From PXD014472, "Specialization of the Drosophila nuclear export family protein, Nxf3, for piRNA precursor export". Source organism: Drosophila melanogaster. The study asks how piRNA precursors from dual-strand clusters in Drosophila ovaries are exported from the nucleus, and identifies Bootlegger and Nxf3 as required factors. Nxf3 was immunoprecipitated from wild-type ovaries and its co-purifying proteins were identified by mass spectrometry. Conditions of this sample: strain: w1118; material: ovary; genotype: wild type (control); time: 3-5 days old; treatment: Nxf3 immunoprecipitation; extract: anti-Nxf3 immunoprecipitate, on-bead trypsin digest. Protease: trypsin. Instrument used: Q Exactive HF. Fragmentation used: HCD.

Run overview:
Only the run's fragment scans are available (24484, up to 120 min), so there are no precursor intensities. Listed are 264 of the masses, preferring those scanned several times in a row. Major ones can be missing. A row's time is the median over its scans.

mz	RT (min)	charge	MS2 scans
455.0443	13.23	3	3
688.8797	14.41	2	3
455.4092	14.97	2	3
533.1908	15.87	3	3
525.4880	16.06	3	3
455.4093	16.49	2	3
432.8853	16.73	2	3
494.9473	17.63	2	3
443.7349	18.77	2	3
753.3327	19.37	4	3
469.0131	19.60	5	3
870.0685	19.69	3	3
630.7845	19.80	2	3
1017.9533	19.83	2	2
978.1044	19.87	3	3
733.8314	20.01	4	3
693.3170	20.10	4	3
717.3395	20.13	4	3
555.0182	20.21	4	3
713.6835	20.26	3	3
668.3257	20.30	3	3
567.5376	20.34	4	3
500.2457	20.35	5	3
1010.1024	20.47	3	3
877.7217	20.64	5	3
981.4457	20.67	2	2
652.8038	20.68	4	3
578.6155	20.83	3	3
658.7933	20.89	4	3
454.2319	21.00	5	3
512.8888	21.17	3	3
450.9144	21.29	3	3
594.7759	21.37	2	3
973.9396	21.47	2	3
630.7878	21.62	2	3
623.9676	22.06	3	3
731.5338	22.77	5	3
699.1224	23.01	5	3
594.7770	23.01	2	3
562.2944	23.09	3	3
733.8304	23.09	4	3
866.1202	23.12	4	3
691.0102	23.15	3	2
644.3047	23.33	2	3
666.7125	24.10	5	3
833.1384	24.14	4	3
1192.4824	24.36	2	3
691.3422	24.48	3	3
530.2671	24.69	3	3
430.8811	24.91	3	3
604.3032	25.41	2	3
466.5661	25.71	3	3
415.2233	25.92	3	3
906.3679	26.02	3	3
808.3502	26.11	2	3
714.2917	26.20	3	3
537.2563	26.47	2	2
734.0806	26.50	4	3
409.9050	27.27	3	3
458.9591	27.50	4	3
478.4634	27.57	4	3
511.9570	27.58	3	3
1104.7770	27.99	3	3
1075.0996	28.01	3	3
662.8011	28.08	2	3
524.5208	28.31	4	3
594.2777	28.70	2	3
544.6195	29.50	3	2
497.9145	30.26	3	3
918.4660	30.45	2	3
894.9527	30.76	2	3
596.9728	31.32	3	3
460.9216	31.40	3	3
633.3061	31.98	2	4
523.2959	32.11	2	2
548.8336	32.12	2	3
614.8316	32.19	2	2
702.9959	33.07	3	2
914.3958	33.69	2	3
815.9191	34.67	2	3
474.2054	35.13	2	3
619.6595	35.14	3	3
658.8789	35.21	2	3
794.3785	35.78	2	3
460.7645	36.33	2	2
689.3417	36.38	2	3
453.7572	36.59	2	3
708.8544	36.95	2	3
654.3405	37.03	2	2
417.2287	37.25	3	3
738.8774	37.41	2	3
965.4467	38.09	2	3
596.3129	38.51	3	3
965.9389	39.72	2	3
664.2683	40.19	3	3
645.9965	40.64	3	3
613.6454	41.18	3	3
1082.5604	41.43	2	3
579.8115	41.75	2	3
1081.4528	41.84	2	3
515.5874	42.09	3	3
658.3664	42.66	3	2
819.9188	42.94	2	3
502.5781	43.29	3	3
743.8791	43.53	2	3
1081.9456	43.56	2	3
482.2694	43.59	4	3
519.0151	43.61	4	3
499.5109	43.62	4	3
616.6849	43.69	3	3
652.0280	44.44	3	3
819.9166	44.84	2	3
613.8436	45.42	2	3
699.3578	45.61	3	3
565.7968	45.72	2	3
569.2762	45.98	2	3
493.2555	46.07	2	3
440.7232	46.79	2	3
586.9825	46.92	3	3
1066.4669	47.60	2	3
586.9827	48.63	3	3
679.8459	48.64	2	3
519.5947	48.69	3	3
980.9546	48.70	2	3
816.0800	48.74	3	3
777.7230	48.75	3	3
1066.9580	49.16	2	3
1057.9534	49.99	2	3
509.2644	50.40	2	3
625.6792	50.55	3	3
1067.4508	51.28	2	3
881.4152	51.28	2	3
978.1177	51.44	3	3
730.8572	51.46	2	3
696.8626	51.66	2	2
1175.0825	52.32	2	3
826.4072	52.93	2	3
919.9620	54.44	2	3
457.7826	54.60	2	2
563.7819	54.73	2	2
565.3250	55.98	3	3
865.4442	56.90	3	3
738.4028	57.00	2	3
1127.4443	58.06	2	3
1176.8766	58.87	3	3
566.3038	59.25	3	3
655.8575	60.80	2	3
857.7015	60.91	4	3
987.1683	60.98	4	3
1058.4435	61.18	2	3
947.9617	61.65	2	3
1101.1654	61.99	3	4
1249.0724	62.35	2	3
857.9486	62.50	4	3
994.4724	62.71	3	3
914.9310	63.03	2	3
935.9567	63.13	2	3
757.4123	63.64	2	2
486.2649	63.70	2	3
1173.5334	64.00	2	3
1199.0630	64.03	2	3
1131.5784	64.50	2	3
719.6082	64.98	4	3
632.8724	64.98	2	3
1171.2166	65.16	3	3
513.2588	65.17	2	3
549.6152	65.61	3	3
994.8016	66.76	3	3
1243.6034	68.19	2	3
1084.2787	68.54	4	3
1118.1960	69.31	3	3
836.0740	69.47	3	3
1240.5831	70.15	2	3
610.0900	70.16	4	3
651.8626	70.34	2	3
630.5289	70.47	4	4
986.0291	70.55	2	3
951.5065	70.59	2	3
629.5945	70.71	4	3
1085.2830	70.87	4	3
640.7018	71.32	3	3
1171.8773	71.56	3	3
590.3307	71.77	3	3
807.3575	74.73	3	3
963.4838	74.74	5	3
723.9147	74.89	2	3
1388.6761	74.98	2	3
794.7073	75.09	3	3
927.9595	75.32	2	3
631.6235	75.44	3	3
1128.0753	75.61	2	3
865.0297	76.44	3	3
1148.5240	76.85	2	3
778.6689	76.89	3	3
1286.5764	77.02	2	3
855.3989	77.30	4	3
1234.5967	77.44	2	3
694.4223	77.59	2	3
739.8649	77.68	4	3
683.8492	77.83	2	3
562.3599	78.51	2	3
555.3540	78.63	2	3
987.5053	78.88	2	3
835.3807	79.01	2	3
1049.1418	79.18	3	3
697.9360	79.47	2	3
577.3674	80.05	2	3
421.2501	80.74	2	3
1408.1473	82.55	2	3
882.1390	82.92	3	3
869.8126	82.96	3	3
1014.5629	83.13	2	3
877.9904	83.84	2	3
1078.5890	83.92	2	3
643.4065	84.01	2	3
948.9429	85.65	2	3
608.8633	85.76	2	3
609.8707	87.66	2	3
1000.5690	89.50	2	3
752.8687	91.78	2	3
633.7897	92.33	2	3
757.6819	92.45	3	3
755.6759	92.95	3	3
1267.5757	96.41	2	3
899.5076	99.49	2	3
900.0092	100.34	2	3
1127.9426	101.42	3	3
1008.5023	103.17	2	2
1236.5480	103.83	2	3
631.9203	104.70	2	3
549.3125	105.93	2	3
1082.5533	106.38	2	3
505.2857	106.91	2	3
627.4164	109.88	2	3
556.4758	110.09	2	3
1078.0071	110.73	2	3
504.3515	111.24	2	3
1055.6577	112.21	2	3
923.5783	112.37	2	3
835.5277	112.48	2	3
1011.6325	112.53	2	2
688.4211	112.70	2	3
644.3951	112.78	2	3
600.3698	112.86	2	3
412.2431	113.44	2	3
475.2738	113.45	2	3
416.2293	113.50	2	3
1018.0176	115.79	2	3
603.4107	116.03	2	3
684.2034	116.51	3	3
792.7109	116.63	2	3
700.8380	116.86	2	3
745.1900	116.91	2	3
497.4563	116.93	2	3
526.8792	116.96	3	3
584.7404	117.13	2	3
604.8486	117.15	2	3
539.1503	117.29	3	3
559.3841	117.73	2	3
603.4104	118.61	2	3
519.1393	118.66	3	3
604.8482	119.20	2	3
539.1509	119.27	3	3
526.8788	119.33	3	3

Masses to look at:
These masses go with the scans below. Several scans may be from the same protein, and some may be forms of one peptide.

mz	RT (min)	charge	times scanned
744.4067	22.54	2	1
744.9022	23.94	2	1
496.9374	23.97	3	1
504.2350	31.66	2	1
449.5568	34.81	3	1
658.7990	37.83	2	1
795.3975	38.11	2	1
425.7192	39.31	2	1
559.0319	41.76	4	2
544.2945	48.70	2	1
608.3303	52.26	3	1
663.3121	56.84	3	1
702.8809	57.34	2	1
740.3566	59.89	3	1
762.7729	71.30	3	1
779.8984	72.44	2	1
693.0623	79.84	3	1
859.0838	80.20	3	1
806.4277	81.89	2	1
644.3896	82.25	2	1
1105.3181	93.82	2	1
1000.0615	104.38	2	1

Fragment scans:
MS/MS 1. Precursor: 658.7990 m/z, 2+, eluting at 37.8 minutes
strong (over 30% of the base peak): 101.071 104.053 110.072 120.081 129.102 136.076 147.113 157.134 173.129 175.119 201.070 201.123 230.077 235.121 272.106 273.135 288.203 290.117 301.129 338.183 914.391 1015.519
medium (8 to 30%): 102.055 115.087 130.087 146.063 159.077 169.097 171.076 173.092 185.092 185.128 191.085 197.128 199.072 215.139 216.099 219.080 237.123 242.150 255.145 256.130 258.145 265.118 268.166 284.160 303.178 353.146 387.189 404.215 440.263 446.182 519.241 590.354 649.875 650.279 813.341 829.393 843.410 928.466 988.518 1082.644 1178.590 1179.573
What each peak is:
ion	m/z
y1 +K	147.113
y3 +QE	404.215
y4 +D	519.241
y5 +M	650.279
y6 +Y	813.341
y7 +T	914.391
b2 +MS	219.080
b3 +A	290.117
y1-H2O	129.102
y1-NH3	130.087
y2-H2O	258.145
y3-NH3	387.189
b2-H2O	201.070
b3-H2O	272.106
a2	191.085
imm Q	101.071
imm E	102.055
imm M	104.053
imm Y	136.076
Peptide call: MSAITYMDQEK (confidence 99%)
Protein: Serine/threonine-protein kinase polo (polo, P52304)

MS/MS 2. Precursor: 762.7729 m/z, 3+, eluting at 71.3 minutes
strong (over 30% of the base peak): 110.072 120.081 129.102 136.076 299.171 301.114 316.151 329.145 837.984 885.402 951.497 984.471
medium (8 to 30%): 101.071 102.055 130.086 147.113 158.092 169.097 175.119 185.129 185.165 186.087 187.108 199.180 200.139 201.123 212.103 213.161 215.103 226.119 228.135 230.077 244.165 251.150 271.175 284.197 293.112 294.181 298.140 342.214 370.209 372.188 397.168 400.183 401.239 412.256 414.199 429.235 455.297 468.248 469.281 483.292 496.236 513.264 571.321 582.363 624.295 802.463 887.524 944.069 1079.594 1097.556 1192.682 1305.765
What each peak is:
ion	m/z
y1 +K	147.113
y2 +F	294.181
y8	951.497
y9 +K	1079.594
y10 +L	1192.682
y11 +I	1305.765
y15(2+)	802.463
y16(2+) +A	837.984
y17(2+) +V	887.524
y18(2+) +L	944.069
b2 +VD	215.103
b3 +N	329.145
b4 +A	400.183
b5 +L	513.264
y1-H2O	129.102
y1-NH3	130.086
b5-NH3	496.236
a2	187.108
a4	372.188
int(GAG)	186.087
int(VAG)	228.135
int(ALV)	284.197
int(NAL)	299.171
int(DNA)	301.114
int(DNAL)	414.199
imm Q	101.071
imm F	120.081
Peptide call: VDNALVAGAGLILKPTMSLQFK (confidence 99%)
Protein: Fatty acid synthase (FASN1, B7Z001)

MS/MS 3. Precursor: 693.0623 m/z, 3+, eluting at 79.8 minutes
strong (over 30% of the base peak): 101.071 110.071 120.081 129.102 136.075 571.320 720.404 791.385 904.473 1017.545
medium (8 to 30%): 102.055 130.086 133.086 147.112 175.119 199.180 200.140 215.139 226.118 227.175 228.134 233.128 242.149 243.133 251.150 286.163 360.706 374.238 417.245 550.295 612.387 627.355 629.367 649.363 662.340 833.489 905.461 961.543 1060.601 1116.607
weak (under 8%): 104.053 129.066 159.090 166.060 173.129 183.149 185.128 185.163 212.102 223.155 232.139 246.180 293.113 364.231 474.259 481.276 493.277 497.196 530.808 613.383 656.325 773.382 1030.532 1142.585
What each peak is:
ion	m/z
y1 +K	147.112
y2 +V	246.180
y4 +GA	374.238
y7 +NSS	662.340
y8 +E	791.385
y9 +I	904.473
y10 +I	1017.545
y11 +V	1116.607
b2 +LH	251.150
b5 +ALD	550.295
b6 +V	649.363
b7 +A	720.404
b7(2+)	360.706
b8 +I	833.489
b8(2+)	417.245
b9 +Q	961.543
b9(2+)	481.276
b10 +V	1060.601
b10(2+)	530.808
y1-H2O	129.102
y1-NH3	130.086
y8-H2O	773.382
a2	223.155
int(GA)	129.066
int(AL)	185.128
int(II-CO)	199.180
int(QV-CO)	200.140
int(IE-CO)	215.139
int(II)	227.175
int(QV)	228.134
int(IQ)	242.149
int(IE)	243.133
imm Q	101.071
imm E	102.055
imm H	110.071
Peptide call: LHALDVAIQVIIENSSGAVK (confidence 99%)
Protein: Fatty acid synthase (FASN1, B7Z001)

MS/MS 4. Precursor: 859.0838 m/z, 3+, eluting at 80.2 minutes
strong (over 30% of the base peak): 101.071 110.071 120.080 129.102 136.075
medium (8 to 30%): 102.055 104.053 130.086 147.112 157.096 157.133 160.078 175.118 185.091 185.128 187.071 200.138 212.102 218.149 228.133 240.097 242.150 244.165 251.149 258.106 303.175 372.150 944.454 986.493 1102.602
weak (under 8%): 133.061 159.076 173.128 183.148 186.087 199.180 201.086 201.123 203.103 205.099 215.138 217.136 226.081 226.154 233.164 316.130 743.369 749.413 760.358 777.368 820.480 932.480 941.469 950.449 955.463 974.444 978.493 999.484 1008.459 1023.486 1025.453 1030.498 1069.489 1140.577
What each peak is: nothing assigned
Peptide call: unknown

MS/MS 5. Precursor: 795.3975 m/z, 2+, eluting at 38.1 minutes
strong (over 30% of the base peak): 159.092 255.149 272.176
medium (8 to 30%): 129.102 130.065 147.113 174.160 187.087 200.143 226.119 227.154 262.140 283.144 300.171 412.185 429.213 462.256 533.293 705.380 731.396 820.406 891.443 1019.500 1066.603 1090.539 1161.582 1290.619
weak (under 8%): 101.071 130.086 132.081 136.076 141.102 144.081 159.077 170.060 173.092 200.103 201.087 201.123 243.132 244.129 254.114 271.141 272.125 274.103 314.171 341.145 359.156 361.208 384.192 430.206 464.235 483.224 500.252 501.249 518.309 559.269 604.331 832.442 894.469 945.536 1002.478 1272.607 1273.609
What each peak is:
ion	m/z
y1 +K	147.113
y2 +D	262.140
y3 +V	361.208
y4 +T	462.256
y5 +A	533.293
y6 +A	604.331
y7 +T	705.380
y8 +D	820.406
y9 +A	891.443
y10 +Q	1019.500
y11 +A	1090.539
y12 +A	1161.582
y13 +E	1290.619
b2 +WI	300.171
b3 +E	429.213
b4 +A	500.252
y1-H2O	129.102
y1-NH3	130.086
y2-H2O	244.129
y10-NH3	1002.478
y10-H2O(2+)	501.249
y13-H2O	1272.607
a2	272.176
int(TA)	173.092
int(AQ)	200.103
int(EA)	201.087
int(TV)	201.123
int(IE)	243.132
int(EAA-H2O)	254.114
int(AAQ)	271.141
int(EAA)	272.125
int(IEA)	314.171
int(ADTA)	359.156
imm Q	101.071
imm W	159.092
y13-H2O isotope	1273.609
Peptide call: WIEAAQADTAATVDK (confidence 99%)
Protein: Fatty acid synthase (FASN1, B7Z001)

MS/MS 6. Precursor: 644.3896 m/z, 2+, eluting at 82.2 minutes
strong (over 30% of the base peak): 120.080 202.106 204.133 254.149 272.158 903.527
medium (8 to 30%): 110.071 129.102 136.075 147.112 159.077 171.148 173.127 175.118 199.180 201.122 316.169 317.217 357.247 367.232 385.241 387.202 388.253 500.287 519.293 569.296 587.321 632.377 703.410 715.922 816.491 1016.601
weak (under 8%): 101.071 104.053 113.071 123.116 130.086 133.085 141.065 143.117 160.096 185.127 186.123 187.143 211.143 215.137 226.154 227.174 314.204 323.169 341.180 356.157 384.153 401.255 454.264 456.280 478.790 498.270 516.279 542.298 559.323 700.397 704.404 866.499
What each peak is:
ion	m/z
y1 +K	147.112
y2 +G	204.133
y3 +I	317.217
y4 +A	388.253
y5 +M	519.293
y6 +L	632.377
y7 +A	703.410
y8 +L	816.491
y9 +S	903.527
y10 +I	1016.601
b2 +GT	159.077
b3 +L	272.158
b4 +I	385.241
y1-H2O	129.102
y1-NH3	130.086
y2-H2O	186.123
b2-H2O	141.065
b3-H2O	254.149
b4-H2O	367.232
b5-H2O	454.264
a4	357.247
int(IS-CO)	173.127
int(LA)	185.127
int(TL-CO)	187.143
int(LI-CO)	199.180
int(IS)	201.122
int(TL)	215.137
int(LI)	227.174
int(LIS)	314.204
int(ALM)	316.169
int(ALMA)	387.202
imm M	104.053
Peptide call: GTLISLALMAIGK (confidence 99%)
Protein: CG3509 protein (CG3509, A0APA7)

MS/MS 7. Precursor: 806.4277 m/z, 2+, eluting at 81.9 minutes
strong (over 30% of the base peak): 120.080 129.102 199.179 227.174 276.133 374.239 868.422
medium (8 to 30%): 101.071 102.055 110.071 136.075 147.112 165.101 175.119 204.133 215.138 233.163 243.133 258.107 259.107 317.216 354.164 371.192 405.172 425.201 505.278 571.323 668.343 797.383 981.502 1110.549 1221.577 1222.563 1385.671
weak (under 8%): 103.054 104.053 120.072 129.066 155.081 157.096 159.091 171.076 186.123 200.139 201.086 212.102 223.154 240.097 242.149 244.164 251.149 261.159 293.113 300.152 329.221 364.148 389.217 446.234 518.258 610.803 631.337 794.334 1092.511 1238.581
What each peak is:
ion	m/z
y1 +K	147.112
y2 +G	204.133
y3 +L	317.216
y5 +MG	505.278
y6 +Y	668.343
y7 +E	797.383
y8 +A	868.422
y9 +L	981.502
y10 +E	1110.549
y12 +FQ	1385.671
b2 +IL	227.174
b3 +F	374.239
b5 +QE	631.337
y1-H2O	129.102
y2-H2O	186.123
y11-H2O(2+)	610.803
b10-NH3	1221.577
a2	199.179
int(AE)	201.086
int(EL-CO)	215.138
int(LF-CO)	233.163
int(QE-H2O)	240.097
int(EL)	243.133
int(QE)	258.107
int(LF)	261.159
int(FQ)	276.133
int(EY)	293.113
int(AEY)	364.148
int(QEL)	371.192
int(LFQ)	389.217
int(FQE)	405.172
int(LFQE)	518.258
imm Q	101.071
imm E	102.055
imm M	104.053
imm F	120.080
imm Y	136.075
Peptide call: ILFQELAEYMGLGK (confidence 99%)
Protein: Pre-mRNA-splicing factor CWC22 homolog (ncm, Q9VJ87)

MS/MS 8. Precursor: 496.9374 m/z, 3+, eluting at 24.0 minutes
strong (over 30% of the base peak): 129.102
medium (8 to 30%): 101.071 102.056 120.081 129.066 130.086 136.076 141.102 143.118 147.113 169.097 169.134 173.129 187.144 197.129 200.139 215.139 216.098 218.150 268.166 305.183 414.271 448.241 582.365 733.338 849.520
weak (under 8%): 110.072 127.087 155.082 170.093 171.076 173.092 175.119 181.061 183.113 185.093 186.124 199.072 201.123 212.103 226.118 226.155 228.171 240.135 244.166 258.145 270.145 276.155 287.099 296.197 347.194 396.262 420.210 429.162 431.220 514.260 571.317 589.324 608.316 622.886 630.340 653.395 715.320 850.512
What each peak is:
ion	m/z
y1 +K	147.113
y2 +A	218.150
y3 +S	305.183
y4 +N(+0.98)	420.210
y7 +PTD	733.338
y8(2+) +K	431.220
b2 +TN	216.098
y1-H2O	129.102
y1-NH3	130.086
y2-H2O	200.139
y2-NH3	201.123
b2-NH3	199.072
int(PTDN(+0.98))	429.162
Peptide call: TNVTLVKPTDN(+0.98)SAK (confidence 98%)
Protein: Fatty acid synthase (FASN1, B7Z001)

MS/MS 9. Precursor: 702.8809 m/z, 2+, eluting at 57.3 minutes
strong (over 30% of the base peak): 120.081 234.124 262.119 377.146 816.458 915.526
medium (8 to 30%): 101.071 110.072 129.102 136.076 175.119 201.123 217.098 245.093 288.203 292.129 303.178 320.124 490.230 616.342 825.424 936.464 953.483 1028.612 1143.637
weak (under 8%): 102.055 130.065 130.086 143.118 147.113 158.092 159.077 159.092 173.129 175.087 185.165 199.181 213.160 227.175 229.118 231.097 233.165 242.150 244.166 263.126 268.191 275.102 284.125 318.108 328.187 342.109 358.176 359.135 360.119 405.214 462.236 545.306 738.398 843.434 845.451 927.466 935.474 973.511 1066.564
What each peak is:
ion	m/z
y1 +R	175.119
y2 +I	288.203
y4 +QE	545.306
y5 +A	616.342
y7 +LS	816.458
y8 +V	915.526
y9 +I	1028.612
y10 +D	1143.637
b2 +NF	262.119
b3 +D	377.146
b4 +I	490.230
y1-NH3	158.092
b2-NH3	245.093
b3-H2O	359.135
b3-NH3	360.119
a2	234.124
a4	462.236
int(SA)	159.077
int(LS-CO)	173.129
int(IV-CO)	185.165
int(LS)	201.123
int(IV)	213.160
int(DI)	229.118
int(DIV)	328.187
imm Q	101.071
imm E	102.055
imm F	120.081
Peptide call: NFDIVLSAQEIR (confidence 99%)
Protein: Fatty acid synthase (FASN1, B7Z001)

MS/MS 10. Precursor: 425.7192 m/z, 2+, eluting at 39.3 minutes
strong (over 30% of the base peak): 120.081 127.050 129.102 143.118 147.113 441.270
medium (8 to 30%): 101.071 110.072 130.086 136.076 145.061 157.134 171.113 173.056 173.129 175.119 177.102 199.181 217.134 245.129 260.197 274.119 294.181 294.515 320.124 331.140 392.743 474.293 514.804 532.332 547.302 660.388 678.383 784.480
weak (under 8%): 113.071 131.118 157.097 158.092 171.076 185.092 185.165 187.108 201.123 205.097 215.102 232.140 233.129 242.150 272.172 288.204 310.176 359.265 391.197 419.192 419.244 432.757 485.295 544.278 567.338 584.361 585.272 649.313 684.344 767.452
What each peak is:
ion	m/z
y1 +K	147.113
y2 +L	260.197
y3 +V	359.265
y4 +D	474.293
y6 +GF	678.383
b2 +GD	173.056
y1-H2O	129.102
y1-NH3	130.086
a2	145.061
int(DGF)	320.124
int(GFDV)	419.192
imm F	120.081
Peptide call: GDGFDVLK (confidence 99%)
Protein: AT06125p (Dmel\CG6195, Q9VDV2)

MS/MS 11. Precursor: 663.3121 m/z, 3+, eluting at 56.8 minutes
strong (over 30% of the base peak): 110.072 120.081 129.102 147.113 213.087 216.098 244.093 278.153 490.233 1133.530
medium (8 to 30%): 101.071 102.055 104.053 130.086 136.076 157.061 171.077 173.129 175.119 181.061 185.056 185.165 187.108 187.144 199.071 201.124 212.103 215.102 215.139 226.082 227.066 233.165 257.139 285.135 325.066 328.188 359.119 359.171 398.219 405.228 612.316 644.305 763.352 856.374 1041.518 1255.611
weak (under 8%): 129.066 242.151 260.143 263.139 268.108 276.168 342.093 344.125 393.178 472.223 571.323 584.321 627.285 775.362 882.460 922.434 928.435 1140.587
What each peak is:
ion	m/z
y1 +K	147.113
y2 +M	278.153
y3 +D	393.178
y4 +P	490.233
y7 +LGD	775.362
y8 +F	922.434
y10 +PN	1133.530
b2 +NE	244.093
b3 +D	359.119
y1-H2O	129.102
y1-NH3	130.086
y2-H2O	260.143
y4-H2O	472.223
y11-NH3(2+)	627.285
y16-H2O(2+)	928.435
b2-H2O	226.082
b2-NH3	227.066
b3-NH3	342.093
a2	216.098
int(DV-CO)	187.108
int(PN)	212.103
int(DP)	213.087
int(DV)	215.102
int(FH-CO)	257.139
int(FH)	285.135
int(DVI)	328.188
int(PDM)	344.125
int(PNF)	359.171
int(IFH)	398.219
int(PNFLGD)	644.305
imm E	102.055
imm M	104.053
imm H	110.072
imm F	120.081
Peptide call: NEDVIFHPNFLGDPDMK (confidence 99%)
Protein: GH08125p (Dmel\CG11808, Q7K1H5)

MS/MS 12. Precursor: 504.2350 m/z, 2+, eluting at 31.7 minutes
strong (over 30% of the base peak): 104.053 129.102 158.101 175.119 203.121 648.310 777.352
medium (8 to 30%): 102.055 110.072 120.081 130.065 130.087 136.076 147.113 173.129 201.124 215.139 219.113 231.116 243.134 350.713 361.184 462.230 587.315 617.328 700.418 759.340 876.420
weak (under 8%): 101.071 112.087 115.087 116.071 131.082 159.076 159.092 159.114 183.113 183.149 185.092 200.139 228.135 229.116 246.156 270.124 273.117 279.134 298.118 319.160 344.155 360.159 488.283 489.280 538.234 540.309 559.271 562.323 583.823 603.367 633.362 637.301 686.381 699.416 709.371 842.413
What each peak is:
ion	m/z
y1 +R	175.119
y3 +AD	361.184
y4 +T	462.230
y5 +W	648.310
y6 +E	777.352
y7 +V	876.420
b2 +MV	231.116
b3 +E	360.159
y2-NH3	273.117
y3-NH3	344.155
y6-H2O	759.340
a2	203.121
int(VE-CO)	201.124
int(VE)	229.116
imm E	102.055
imm M	104.053
imm R-NH3	112.087
imm W	159.092
Peptide call: MVEWTADR (confidence 99%)
Protein: Carnosine dipeptidase 2, isoform A (Cndp2, Q8MT58)

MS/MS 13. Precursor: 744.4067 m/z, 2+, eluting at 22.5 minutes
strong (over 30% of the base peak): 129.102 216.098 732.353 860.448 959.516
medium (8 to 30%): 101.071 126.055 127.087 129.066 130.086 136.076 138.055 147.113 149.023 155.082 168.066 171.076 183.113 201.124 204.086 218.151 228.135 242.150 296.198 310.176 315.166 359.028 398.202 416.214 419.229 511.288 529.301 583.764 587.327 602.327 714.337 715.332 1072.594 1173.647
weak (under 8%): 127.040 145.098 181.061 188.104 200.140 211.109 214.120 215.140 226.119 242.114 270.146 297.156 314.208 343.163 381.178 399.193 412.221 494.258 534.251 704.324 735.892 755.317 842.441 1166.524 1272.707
Relative to scan 8, the neutral mass is about 0.99 Da lighter. Shared peaks include scan 8's b2, y1 and y2. Moved by the same mass: scan 8's y4 to 419.229, y7 to 732.353.
What each peak is:
ion	m/z
y1 +K	147.113
y2 +A	218.151
y4 +NS	419.229
y5 +D	534.251
y7 +PT	732.353
y8 +K	860.448
y9 +V	959.516
y10 +L	1072.594
y11 +T	1173.647
y11(2+)	587.327
y12 +V	1272.707
b2 +TN	216.098
b3 +V	315.166
b4 +T	416.214
b5 +L	529.301
y1-H2O	129.102
y1-NH3	130.086
y2-H2O	200.140
y2-NH3	201.124
y7-H2O	714.337
y7-NH3	715.332
y8-H2O	842.441
b3-H2O	297.156
b4-H2O	398.202
b5-H2O	511.288
a2	188.104
precursor-NH3(2+)	735.892
int(NV)	214.120
int(TL)	215.140
int(VTL-H2O)	296.198
int(VTL)	314.208
Peptide call: TNVTLVKPTDNSAK (confidence 99%)
Protein: Fatty acid synthase (FASN1, B7Z001)

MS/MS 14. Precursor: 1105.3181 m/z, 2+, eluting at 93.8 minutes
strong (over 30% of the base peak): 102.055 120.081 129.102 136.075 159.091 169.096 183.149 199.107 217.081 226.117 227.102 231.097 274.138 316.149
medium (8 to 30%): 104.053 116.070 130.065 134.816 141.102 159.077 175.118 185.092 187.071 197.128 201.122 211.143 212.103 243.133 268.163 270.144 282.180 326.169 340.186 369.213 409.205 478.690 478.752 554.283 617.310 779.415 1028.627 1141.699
What each peak is: nothing assigned
Peptide call: no confident match

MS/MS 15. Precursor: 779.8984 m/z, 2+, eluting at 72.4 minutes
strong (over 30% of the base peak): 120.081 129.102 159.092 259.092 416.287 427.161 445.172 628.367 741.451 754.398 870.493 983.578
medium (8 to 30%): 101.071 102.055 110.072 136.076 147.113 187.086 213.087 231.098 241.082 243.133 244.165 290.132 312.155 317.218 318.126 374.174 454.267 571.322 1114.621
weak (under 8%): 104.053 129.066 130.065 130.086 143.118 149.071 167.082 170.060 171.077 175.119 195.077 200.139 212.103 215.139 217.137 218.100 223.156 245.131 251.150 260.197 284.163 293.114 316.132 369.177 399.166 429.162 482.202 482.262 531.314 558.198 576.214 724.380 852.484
What each peak is:
ion	m/z
y1 +K	147.113
y2 +L	260.197
y3 +G	317.218
y4 +V	416.287
y5 +D	531.314
y6 +P	628.367
y7 +L	741.451
y8 +E	870.493
y9 +L	983.578
y10 +M	1114.621
b2 +EE	259.092
b3 +W	445.172
b4 +M	576.214
y1-H2O	129.102
y1-NH3	130.086
y8-H2O	852.484
b2-H2O	241.082
b3-H2O	427.161
b4-H2O	558.198
a1	102.055
a2	231.098
int(PD)	213.087
int(LE-CO)	215.139
int(ML-CO)	217.137
int(LE)	243.133
int(ML)	245.131
int(WM-CO)	290.132
int(PDV)	312.155
int(EW)	316.132
int(WM)	318.126
int(PDVG)	369.177
int(MLE)	374.174
int(PDVGL)	482.262
imm M	104.053
imm W	159.092
Peptide call: EEWMLELPDVGLK (confidence 99%)
Protein: RE07395p (CG3641, Q8SZC1)

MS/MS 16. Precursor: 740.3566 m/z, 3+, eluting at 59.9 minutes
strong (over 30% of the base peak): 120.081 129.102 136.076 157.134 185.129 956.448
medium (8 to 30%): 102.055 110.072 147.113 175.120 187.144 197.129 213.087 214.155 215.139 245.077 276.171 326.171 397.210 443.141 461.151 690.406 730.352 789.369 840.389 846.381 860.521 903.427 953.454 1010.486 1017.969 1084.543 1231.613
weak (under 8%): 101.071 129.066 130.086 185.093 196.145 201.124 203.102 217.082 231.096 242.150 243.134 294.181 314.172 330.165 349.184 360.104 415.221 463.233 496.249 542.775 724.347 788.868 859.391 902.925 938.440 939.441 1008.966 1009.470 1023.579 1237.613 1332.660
What each peak is:
ion	m/z
y1 +R	175.120
y3 +SS	349.184
y4 +F	496.249
y6 +SF	730.352
y7 +E	859.391
y8 +P	956.448
y9 +K	1084.543
y9(2+)	542.775
y10 +F	1231.613
y11 +T	1332.660
y12(2+) +D	724.347
y14(2+) +DE	846.381
y15(2+) +I	902.925
y16(2+) +T	953.454
y17(2+) +E	1017.969
b2 +AL	185.129
b3 +E	314.172
b4 +T	415.221
b14(2+)	788.868
y8-H2O	938.440
y17-H2O(2+)	1008.966
b4-H2O	397.210
a2	157.134
int(TI-CO)	187.144
int(TI-H2O)	197.129
int(ET-CO)	203.102
int(ET-H2O)	213.087
int(TI)	215.139
int(DT)	217.082
int(ET)	231.096
int(LE)	243.134
int(DE)	245.077
int(FK)	276.171
int(TID)	330.165
int(DED)	360.104
int(DEDT)	461.151
imm E	102.055
imm F	120.081
b14(2+) isotope	789.369
y15(2+) isotope	903.427
y17-H2O(2+) isotope	1009.470
Peptide call: ALETIDEDTFKPESFFSSR (confidence 99%)
Protein: GH08125p (Dmel\CG11808, Q7K1H5)

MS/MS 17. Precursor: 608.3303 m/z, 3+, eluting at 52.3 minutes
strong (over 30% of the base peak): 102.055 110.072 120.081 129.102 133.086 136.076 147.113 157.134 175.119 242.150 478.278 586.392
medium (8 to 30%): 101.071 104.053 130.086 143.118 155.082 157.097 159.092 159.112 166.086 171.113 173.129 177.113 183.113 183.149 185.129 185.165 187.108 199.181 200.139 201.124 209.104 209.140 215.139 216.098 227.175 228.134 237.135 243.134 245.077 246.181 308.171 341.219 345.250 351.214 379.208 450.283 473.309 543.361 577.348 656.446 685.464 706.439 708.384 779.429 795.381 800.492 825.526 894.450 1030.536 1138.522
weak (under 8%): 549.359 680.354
What each peak is:
ion	m/z
y1 +K	147.113
y2 +V	246.181
y3 +V	345.250
y3(2+)	173.129
y4 +Q	473.309
y5 +I	586.392
y6 +V	685.464
y7 +D	800.492
b2 +VG	157.097
b4 +IA	341.219
b5 +H	478.278
b6 +V	577.348
b7 +M	708.384
b8 +A	779.429
b9 +D	894.450
b11 +ED	1138.522
y1-NH3	130.086
a2	129.102
a5	450.283
int(GIA)	242.150
int(AHV)	308.171
int(GIAH)	379.208
imm Q	101.071
imm E	102.055
imm M	104.053
imm H	110.072
Peptide call: VGIAHVMADEDVIQVVK (confidence 99%)
Protein: AT06125p (Dmel\CG6195, Q9VDV2)

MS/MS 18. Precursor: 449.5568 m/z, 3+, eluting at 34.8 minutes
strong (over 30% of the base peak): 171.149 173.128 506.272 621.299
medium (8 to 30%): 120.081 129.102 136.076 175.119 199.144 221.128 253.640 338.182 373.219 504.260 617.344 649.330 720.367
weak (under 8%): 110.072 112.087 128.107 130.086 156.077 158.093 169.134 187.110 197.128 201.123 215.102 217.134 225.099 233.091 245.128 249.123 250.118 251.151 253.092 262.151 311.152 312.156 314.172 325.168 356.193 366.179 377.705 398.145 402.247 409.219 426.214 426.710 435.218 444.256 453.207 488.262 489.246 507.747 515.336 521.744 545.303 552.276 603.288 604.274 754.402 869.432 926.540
What each peak is:
ion	m/z
y1 +R	175.119
y3 +PT	373.219
y3(2+)	187.110
y4 +M	504.260
y5 +L	617.344
y6 +H	754.402
y6(2+)	377.705
y7 +N(+0.98)	869.432
y7(2+)	435.218
b2 +SL	201.123
y1-NH3	158.093
y3-NH3	356.193
y7-H2O(2+)	426.214
y8-H2O(2+)	507.747
a2	173.128
int(N(+0.98)HL)	366.179
imm H	110.072
imm R-NH3	112.087
imm Y	136.076
Peptide call: SLNYN(+0.98)HLMPTR (confidence 99%)
Protein: 60S ribosomal protein L27 (RpL27, Q9VBN5)

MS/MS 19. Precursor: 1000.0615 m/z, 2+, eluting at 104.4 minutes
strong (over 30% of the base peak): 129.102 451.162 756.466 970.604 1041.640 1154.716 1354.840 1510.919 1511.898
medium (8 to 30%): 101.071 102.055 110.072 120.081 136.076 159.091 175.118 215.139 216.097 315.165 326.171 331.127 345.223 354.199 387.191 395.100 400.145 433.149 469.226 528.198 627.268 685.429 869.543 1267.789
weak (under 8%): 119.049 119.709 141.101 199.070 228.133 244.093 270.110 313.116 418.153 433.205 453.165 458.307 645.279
What each peak is:
ion	m/z
y1 +R	175.118
y3 +GL	345.223
y4 +L	458.307
y6 +NI	685.429
y7 +A	756.466
y8 +I	869.543
y9 +T	970.604
y10 +A	1041.640
y11 +I	1154.716
y12 +L	1267.789
y13 +S	1354.840
y15 +GV	1510.919
b3 +SDQ	331.127
b4 +S	418.153
b7 +AGV	645.279
b3-H2O	313.116
b4-H2O	400.145
b6-H2O	528.198
b7-H2O	627.268
int(TI)	215.139
int(QS)	216.097
int(NI)	228.133
int(DQ)	244.093
int(SAGV)	315.165
imm Q	101.071
Peptide call: SDQSAGVSLIATIANILGLR (confidence 99%)
Protein: Fatty acid synthase (FASN1, B7Z001)

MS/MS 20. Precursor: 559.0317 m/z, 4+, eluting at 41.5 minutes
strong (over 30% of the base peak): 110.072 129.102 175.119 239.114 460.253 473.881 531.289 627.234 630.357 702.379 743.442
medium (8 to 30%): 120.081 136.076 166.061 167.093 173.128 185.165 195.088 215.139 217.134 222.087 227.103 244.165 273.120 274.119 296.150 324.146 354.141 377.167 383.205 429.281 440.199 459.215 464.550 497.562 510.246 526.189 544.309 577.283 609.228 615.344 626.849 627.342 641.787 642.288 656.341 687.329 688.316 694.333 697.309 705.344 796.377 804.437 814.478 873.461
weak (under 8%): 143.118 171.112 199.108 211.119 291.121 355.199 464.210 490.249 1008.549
What each peak is:
ion	m/z
y1 +R	175.119
y4 +GID	460.253
y5 +A	531.289
y6 +V	630.357
y7 +L	743.442
y8 +A	814.478
y12(2+)	626.849
b2 +TH	239.114
b3 +D	354.141
b5 +DG	526.189
b6 +T	627.234
b12(2+)	641.787
b13(3+) +H	473.881
b14(3+) +A	497.562
y2-NH3	273.120
b6-H2O	609.228
a2	211.119
int(VA-CO)	143.118
int(GH-CO)	167.093
int(VA)	171.112
int(GH)	195.088
int(TP)	199.108
int(PE)	227.103
int(PEK)	355.199
int(PFGHA)	510.246
int(PEKPFG)	656.341
imm H	110.072
imm F	120.081
b12(2+) isotope	642.288
Peptide call: THDDGTPEKPFGHALVAGIDR (confidence 99%)
Protein: 60S ribosomal protein L27 (RpL27, Q9VBN5)

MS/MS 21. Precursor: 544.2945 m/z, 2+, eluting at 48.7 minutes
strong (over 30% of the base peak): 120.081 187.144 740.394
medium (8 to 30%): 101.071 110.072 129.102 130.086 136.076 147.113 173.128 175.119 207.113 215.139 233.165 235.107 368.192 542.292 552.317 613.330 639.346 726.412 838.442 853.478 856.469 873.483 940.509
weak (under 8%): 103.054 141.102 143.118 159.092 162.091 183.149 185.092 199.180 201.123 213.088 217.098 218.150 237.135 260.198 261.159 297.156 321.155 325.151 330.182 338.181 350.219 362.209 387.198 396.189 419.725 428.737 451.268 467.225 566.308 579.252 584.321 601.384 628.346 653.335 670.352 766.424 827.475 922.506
What each peak is:
ion	m/z
y1 +R	175.119
y2 +Y	338.181
y3 +L	451.268
y4 +T	552.317
y5 +S	639.346
y6 +T	740.394
y7 +L	853.478
y8 +S	940.509
b2 +FS	235.107
y2-NH3	321.155
y8-H2O	922.506
b2-H2O	217.098
b3-H2O	330.182
a2	207.113
int(SL-CO)	173.128
int(LT-CO)	187.144
int(SL)	201.123
int(LT)	215.139
imm F	120.081
imm Y	136.076
Peptide call: FSLTSTLYR (confidence 99%)
Protein: Fatty acid synthase (FASN1, B7Z001)

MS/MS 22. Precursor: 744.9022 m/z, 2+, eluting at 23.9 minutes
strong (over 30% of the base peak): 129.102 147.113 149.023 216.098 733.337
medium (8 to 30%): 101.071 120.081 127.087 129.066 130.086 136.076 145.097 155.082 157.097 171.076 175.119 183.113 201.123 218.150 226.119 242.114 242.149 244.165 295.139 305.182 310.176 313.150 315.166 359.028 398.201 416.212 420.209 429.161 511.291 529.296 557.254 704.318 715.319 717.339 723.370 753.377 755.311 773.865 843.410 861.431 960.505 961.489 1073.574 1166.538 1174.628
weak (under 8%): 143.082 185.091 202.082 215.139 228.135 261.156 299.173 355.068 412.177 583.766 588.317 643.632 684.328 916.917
The same neutral mass as scan 8, at another charge and at about the same time. Recurring here: scan 8's b2, y1, y2, y3, y4 and y7.
What each peak is:
ion	m/z
y1 +K	147.113
y2 +A	218.150
y3 +S	305.182
y4 +N(+0.98)	420.209
y7 +PTD	733.337
y8 +K	861.431
y9 +V	960.505
y10 +L	1073.574
y11 +T	1174.628
b2 +TN	216.098
b3 +V	315.166
b4 +T	416.212
b5 +L	529.296
y1-H2O	129.102
y1-NH3	130.086
y2-NH3	201.123
y7-H2O	715.319
b4-H2O	398.201
b5-H2O	511.291
int(TL)	215.139
int(PTDN(+0.98))	429.161
Peptide call: TNVTLVKPTDN(+0.98)SAK (confidence 99%)
Protein: Fatty acid synthase (FASN1, B7Z001)

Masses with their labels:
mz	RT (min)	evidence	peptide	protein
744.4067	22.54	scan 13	TNVTLVKPTDNSAK	FASN1
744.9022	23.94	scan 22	TNVTLVKPTDN(+0.98)SAK	FASN1
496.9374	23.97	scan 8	TNVTLVKPTDN(+0.98)SAK	FASN1
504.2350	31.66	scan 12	MVEWTADR	Cndp2
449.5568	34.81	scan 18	SLNYN(+0.98)HLMPTR	RpL27
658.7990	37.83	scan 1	MSAITYMDQEK	polo
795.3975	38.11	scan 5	WIEAAQADTAATVDK	FASN1
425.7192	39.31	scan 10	GDGFDVLK	AT06125p (Q9VDV2)
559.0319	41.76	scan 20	THDDGTPEKPFGHALVAGIDR	RpL27
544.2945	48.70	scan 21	FSLTSTLYR	FASN1
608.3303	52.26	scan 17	VGIAHVMADEDVIQVVK	AT06125p (Q9VDV2)
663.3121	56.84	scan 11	NEDVIFHPNFLGDPDMK	GH08125p (Q7K1H5)
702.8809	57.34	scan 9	NFDIVLSAQEIR	FASN1
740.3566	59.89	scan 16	ALETIDEDTFKPESFFSSR	GH08125p (Q7K1H5)
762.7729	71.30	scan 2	VDNALVAGAGLILKPTMSLQFK	FASN1
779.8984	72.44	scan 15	EEWMLELPDVGLK	RE07395p (Q8SZC1)
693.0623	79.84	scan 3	LHALDVAIQVIIENSSGAVK	FASN1
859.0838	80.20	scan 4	unassigned	-
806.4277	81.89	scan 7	ILFQELAEYMGLGK	ncm
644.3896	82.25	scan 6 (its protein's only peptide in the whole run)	GTLISLALMAIGK	CG3509 protein (A0APA7) (rests on one peptide)
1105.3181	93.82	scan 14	unassigned	-
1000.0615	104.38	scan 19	SDQSAGVSLIATIANILGLR	FASN1

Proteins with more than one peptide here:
- Scans 2, 3, 5, 8, 9, 13, 19, 21 and 22: 7 peptides of Fatty acid synthase (FASN1, B7Z001). These scans cover residues 320-341, 1273-1292, 1514-1522, 1574-1588, 2146-2165, 2196-2207 and 2481-2494 of its 2540 residues.
- Scans 10 and 17: 2 peptides of AT06125p (Dmel\CG6195, Q9VDV2). These scans cover residues 51-58 and 346-362 of its 363 residues.
- Scans 11 and 16: 2 peptides of GH08125p (Dmel\CG11808, Q7K1H5). These scans cover residues 137-155 and 185-201 of its 219 residues.
- Scans 18 and 20: 2 peptides of 60S ribosomal protein L27 (RpL27, Q9VBN5). These scans cover residues 28-48 and 74-84 of its 135 residues.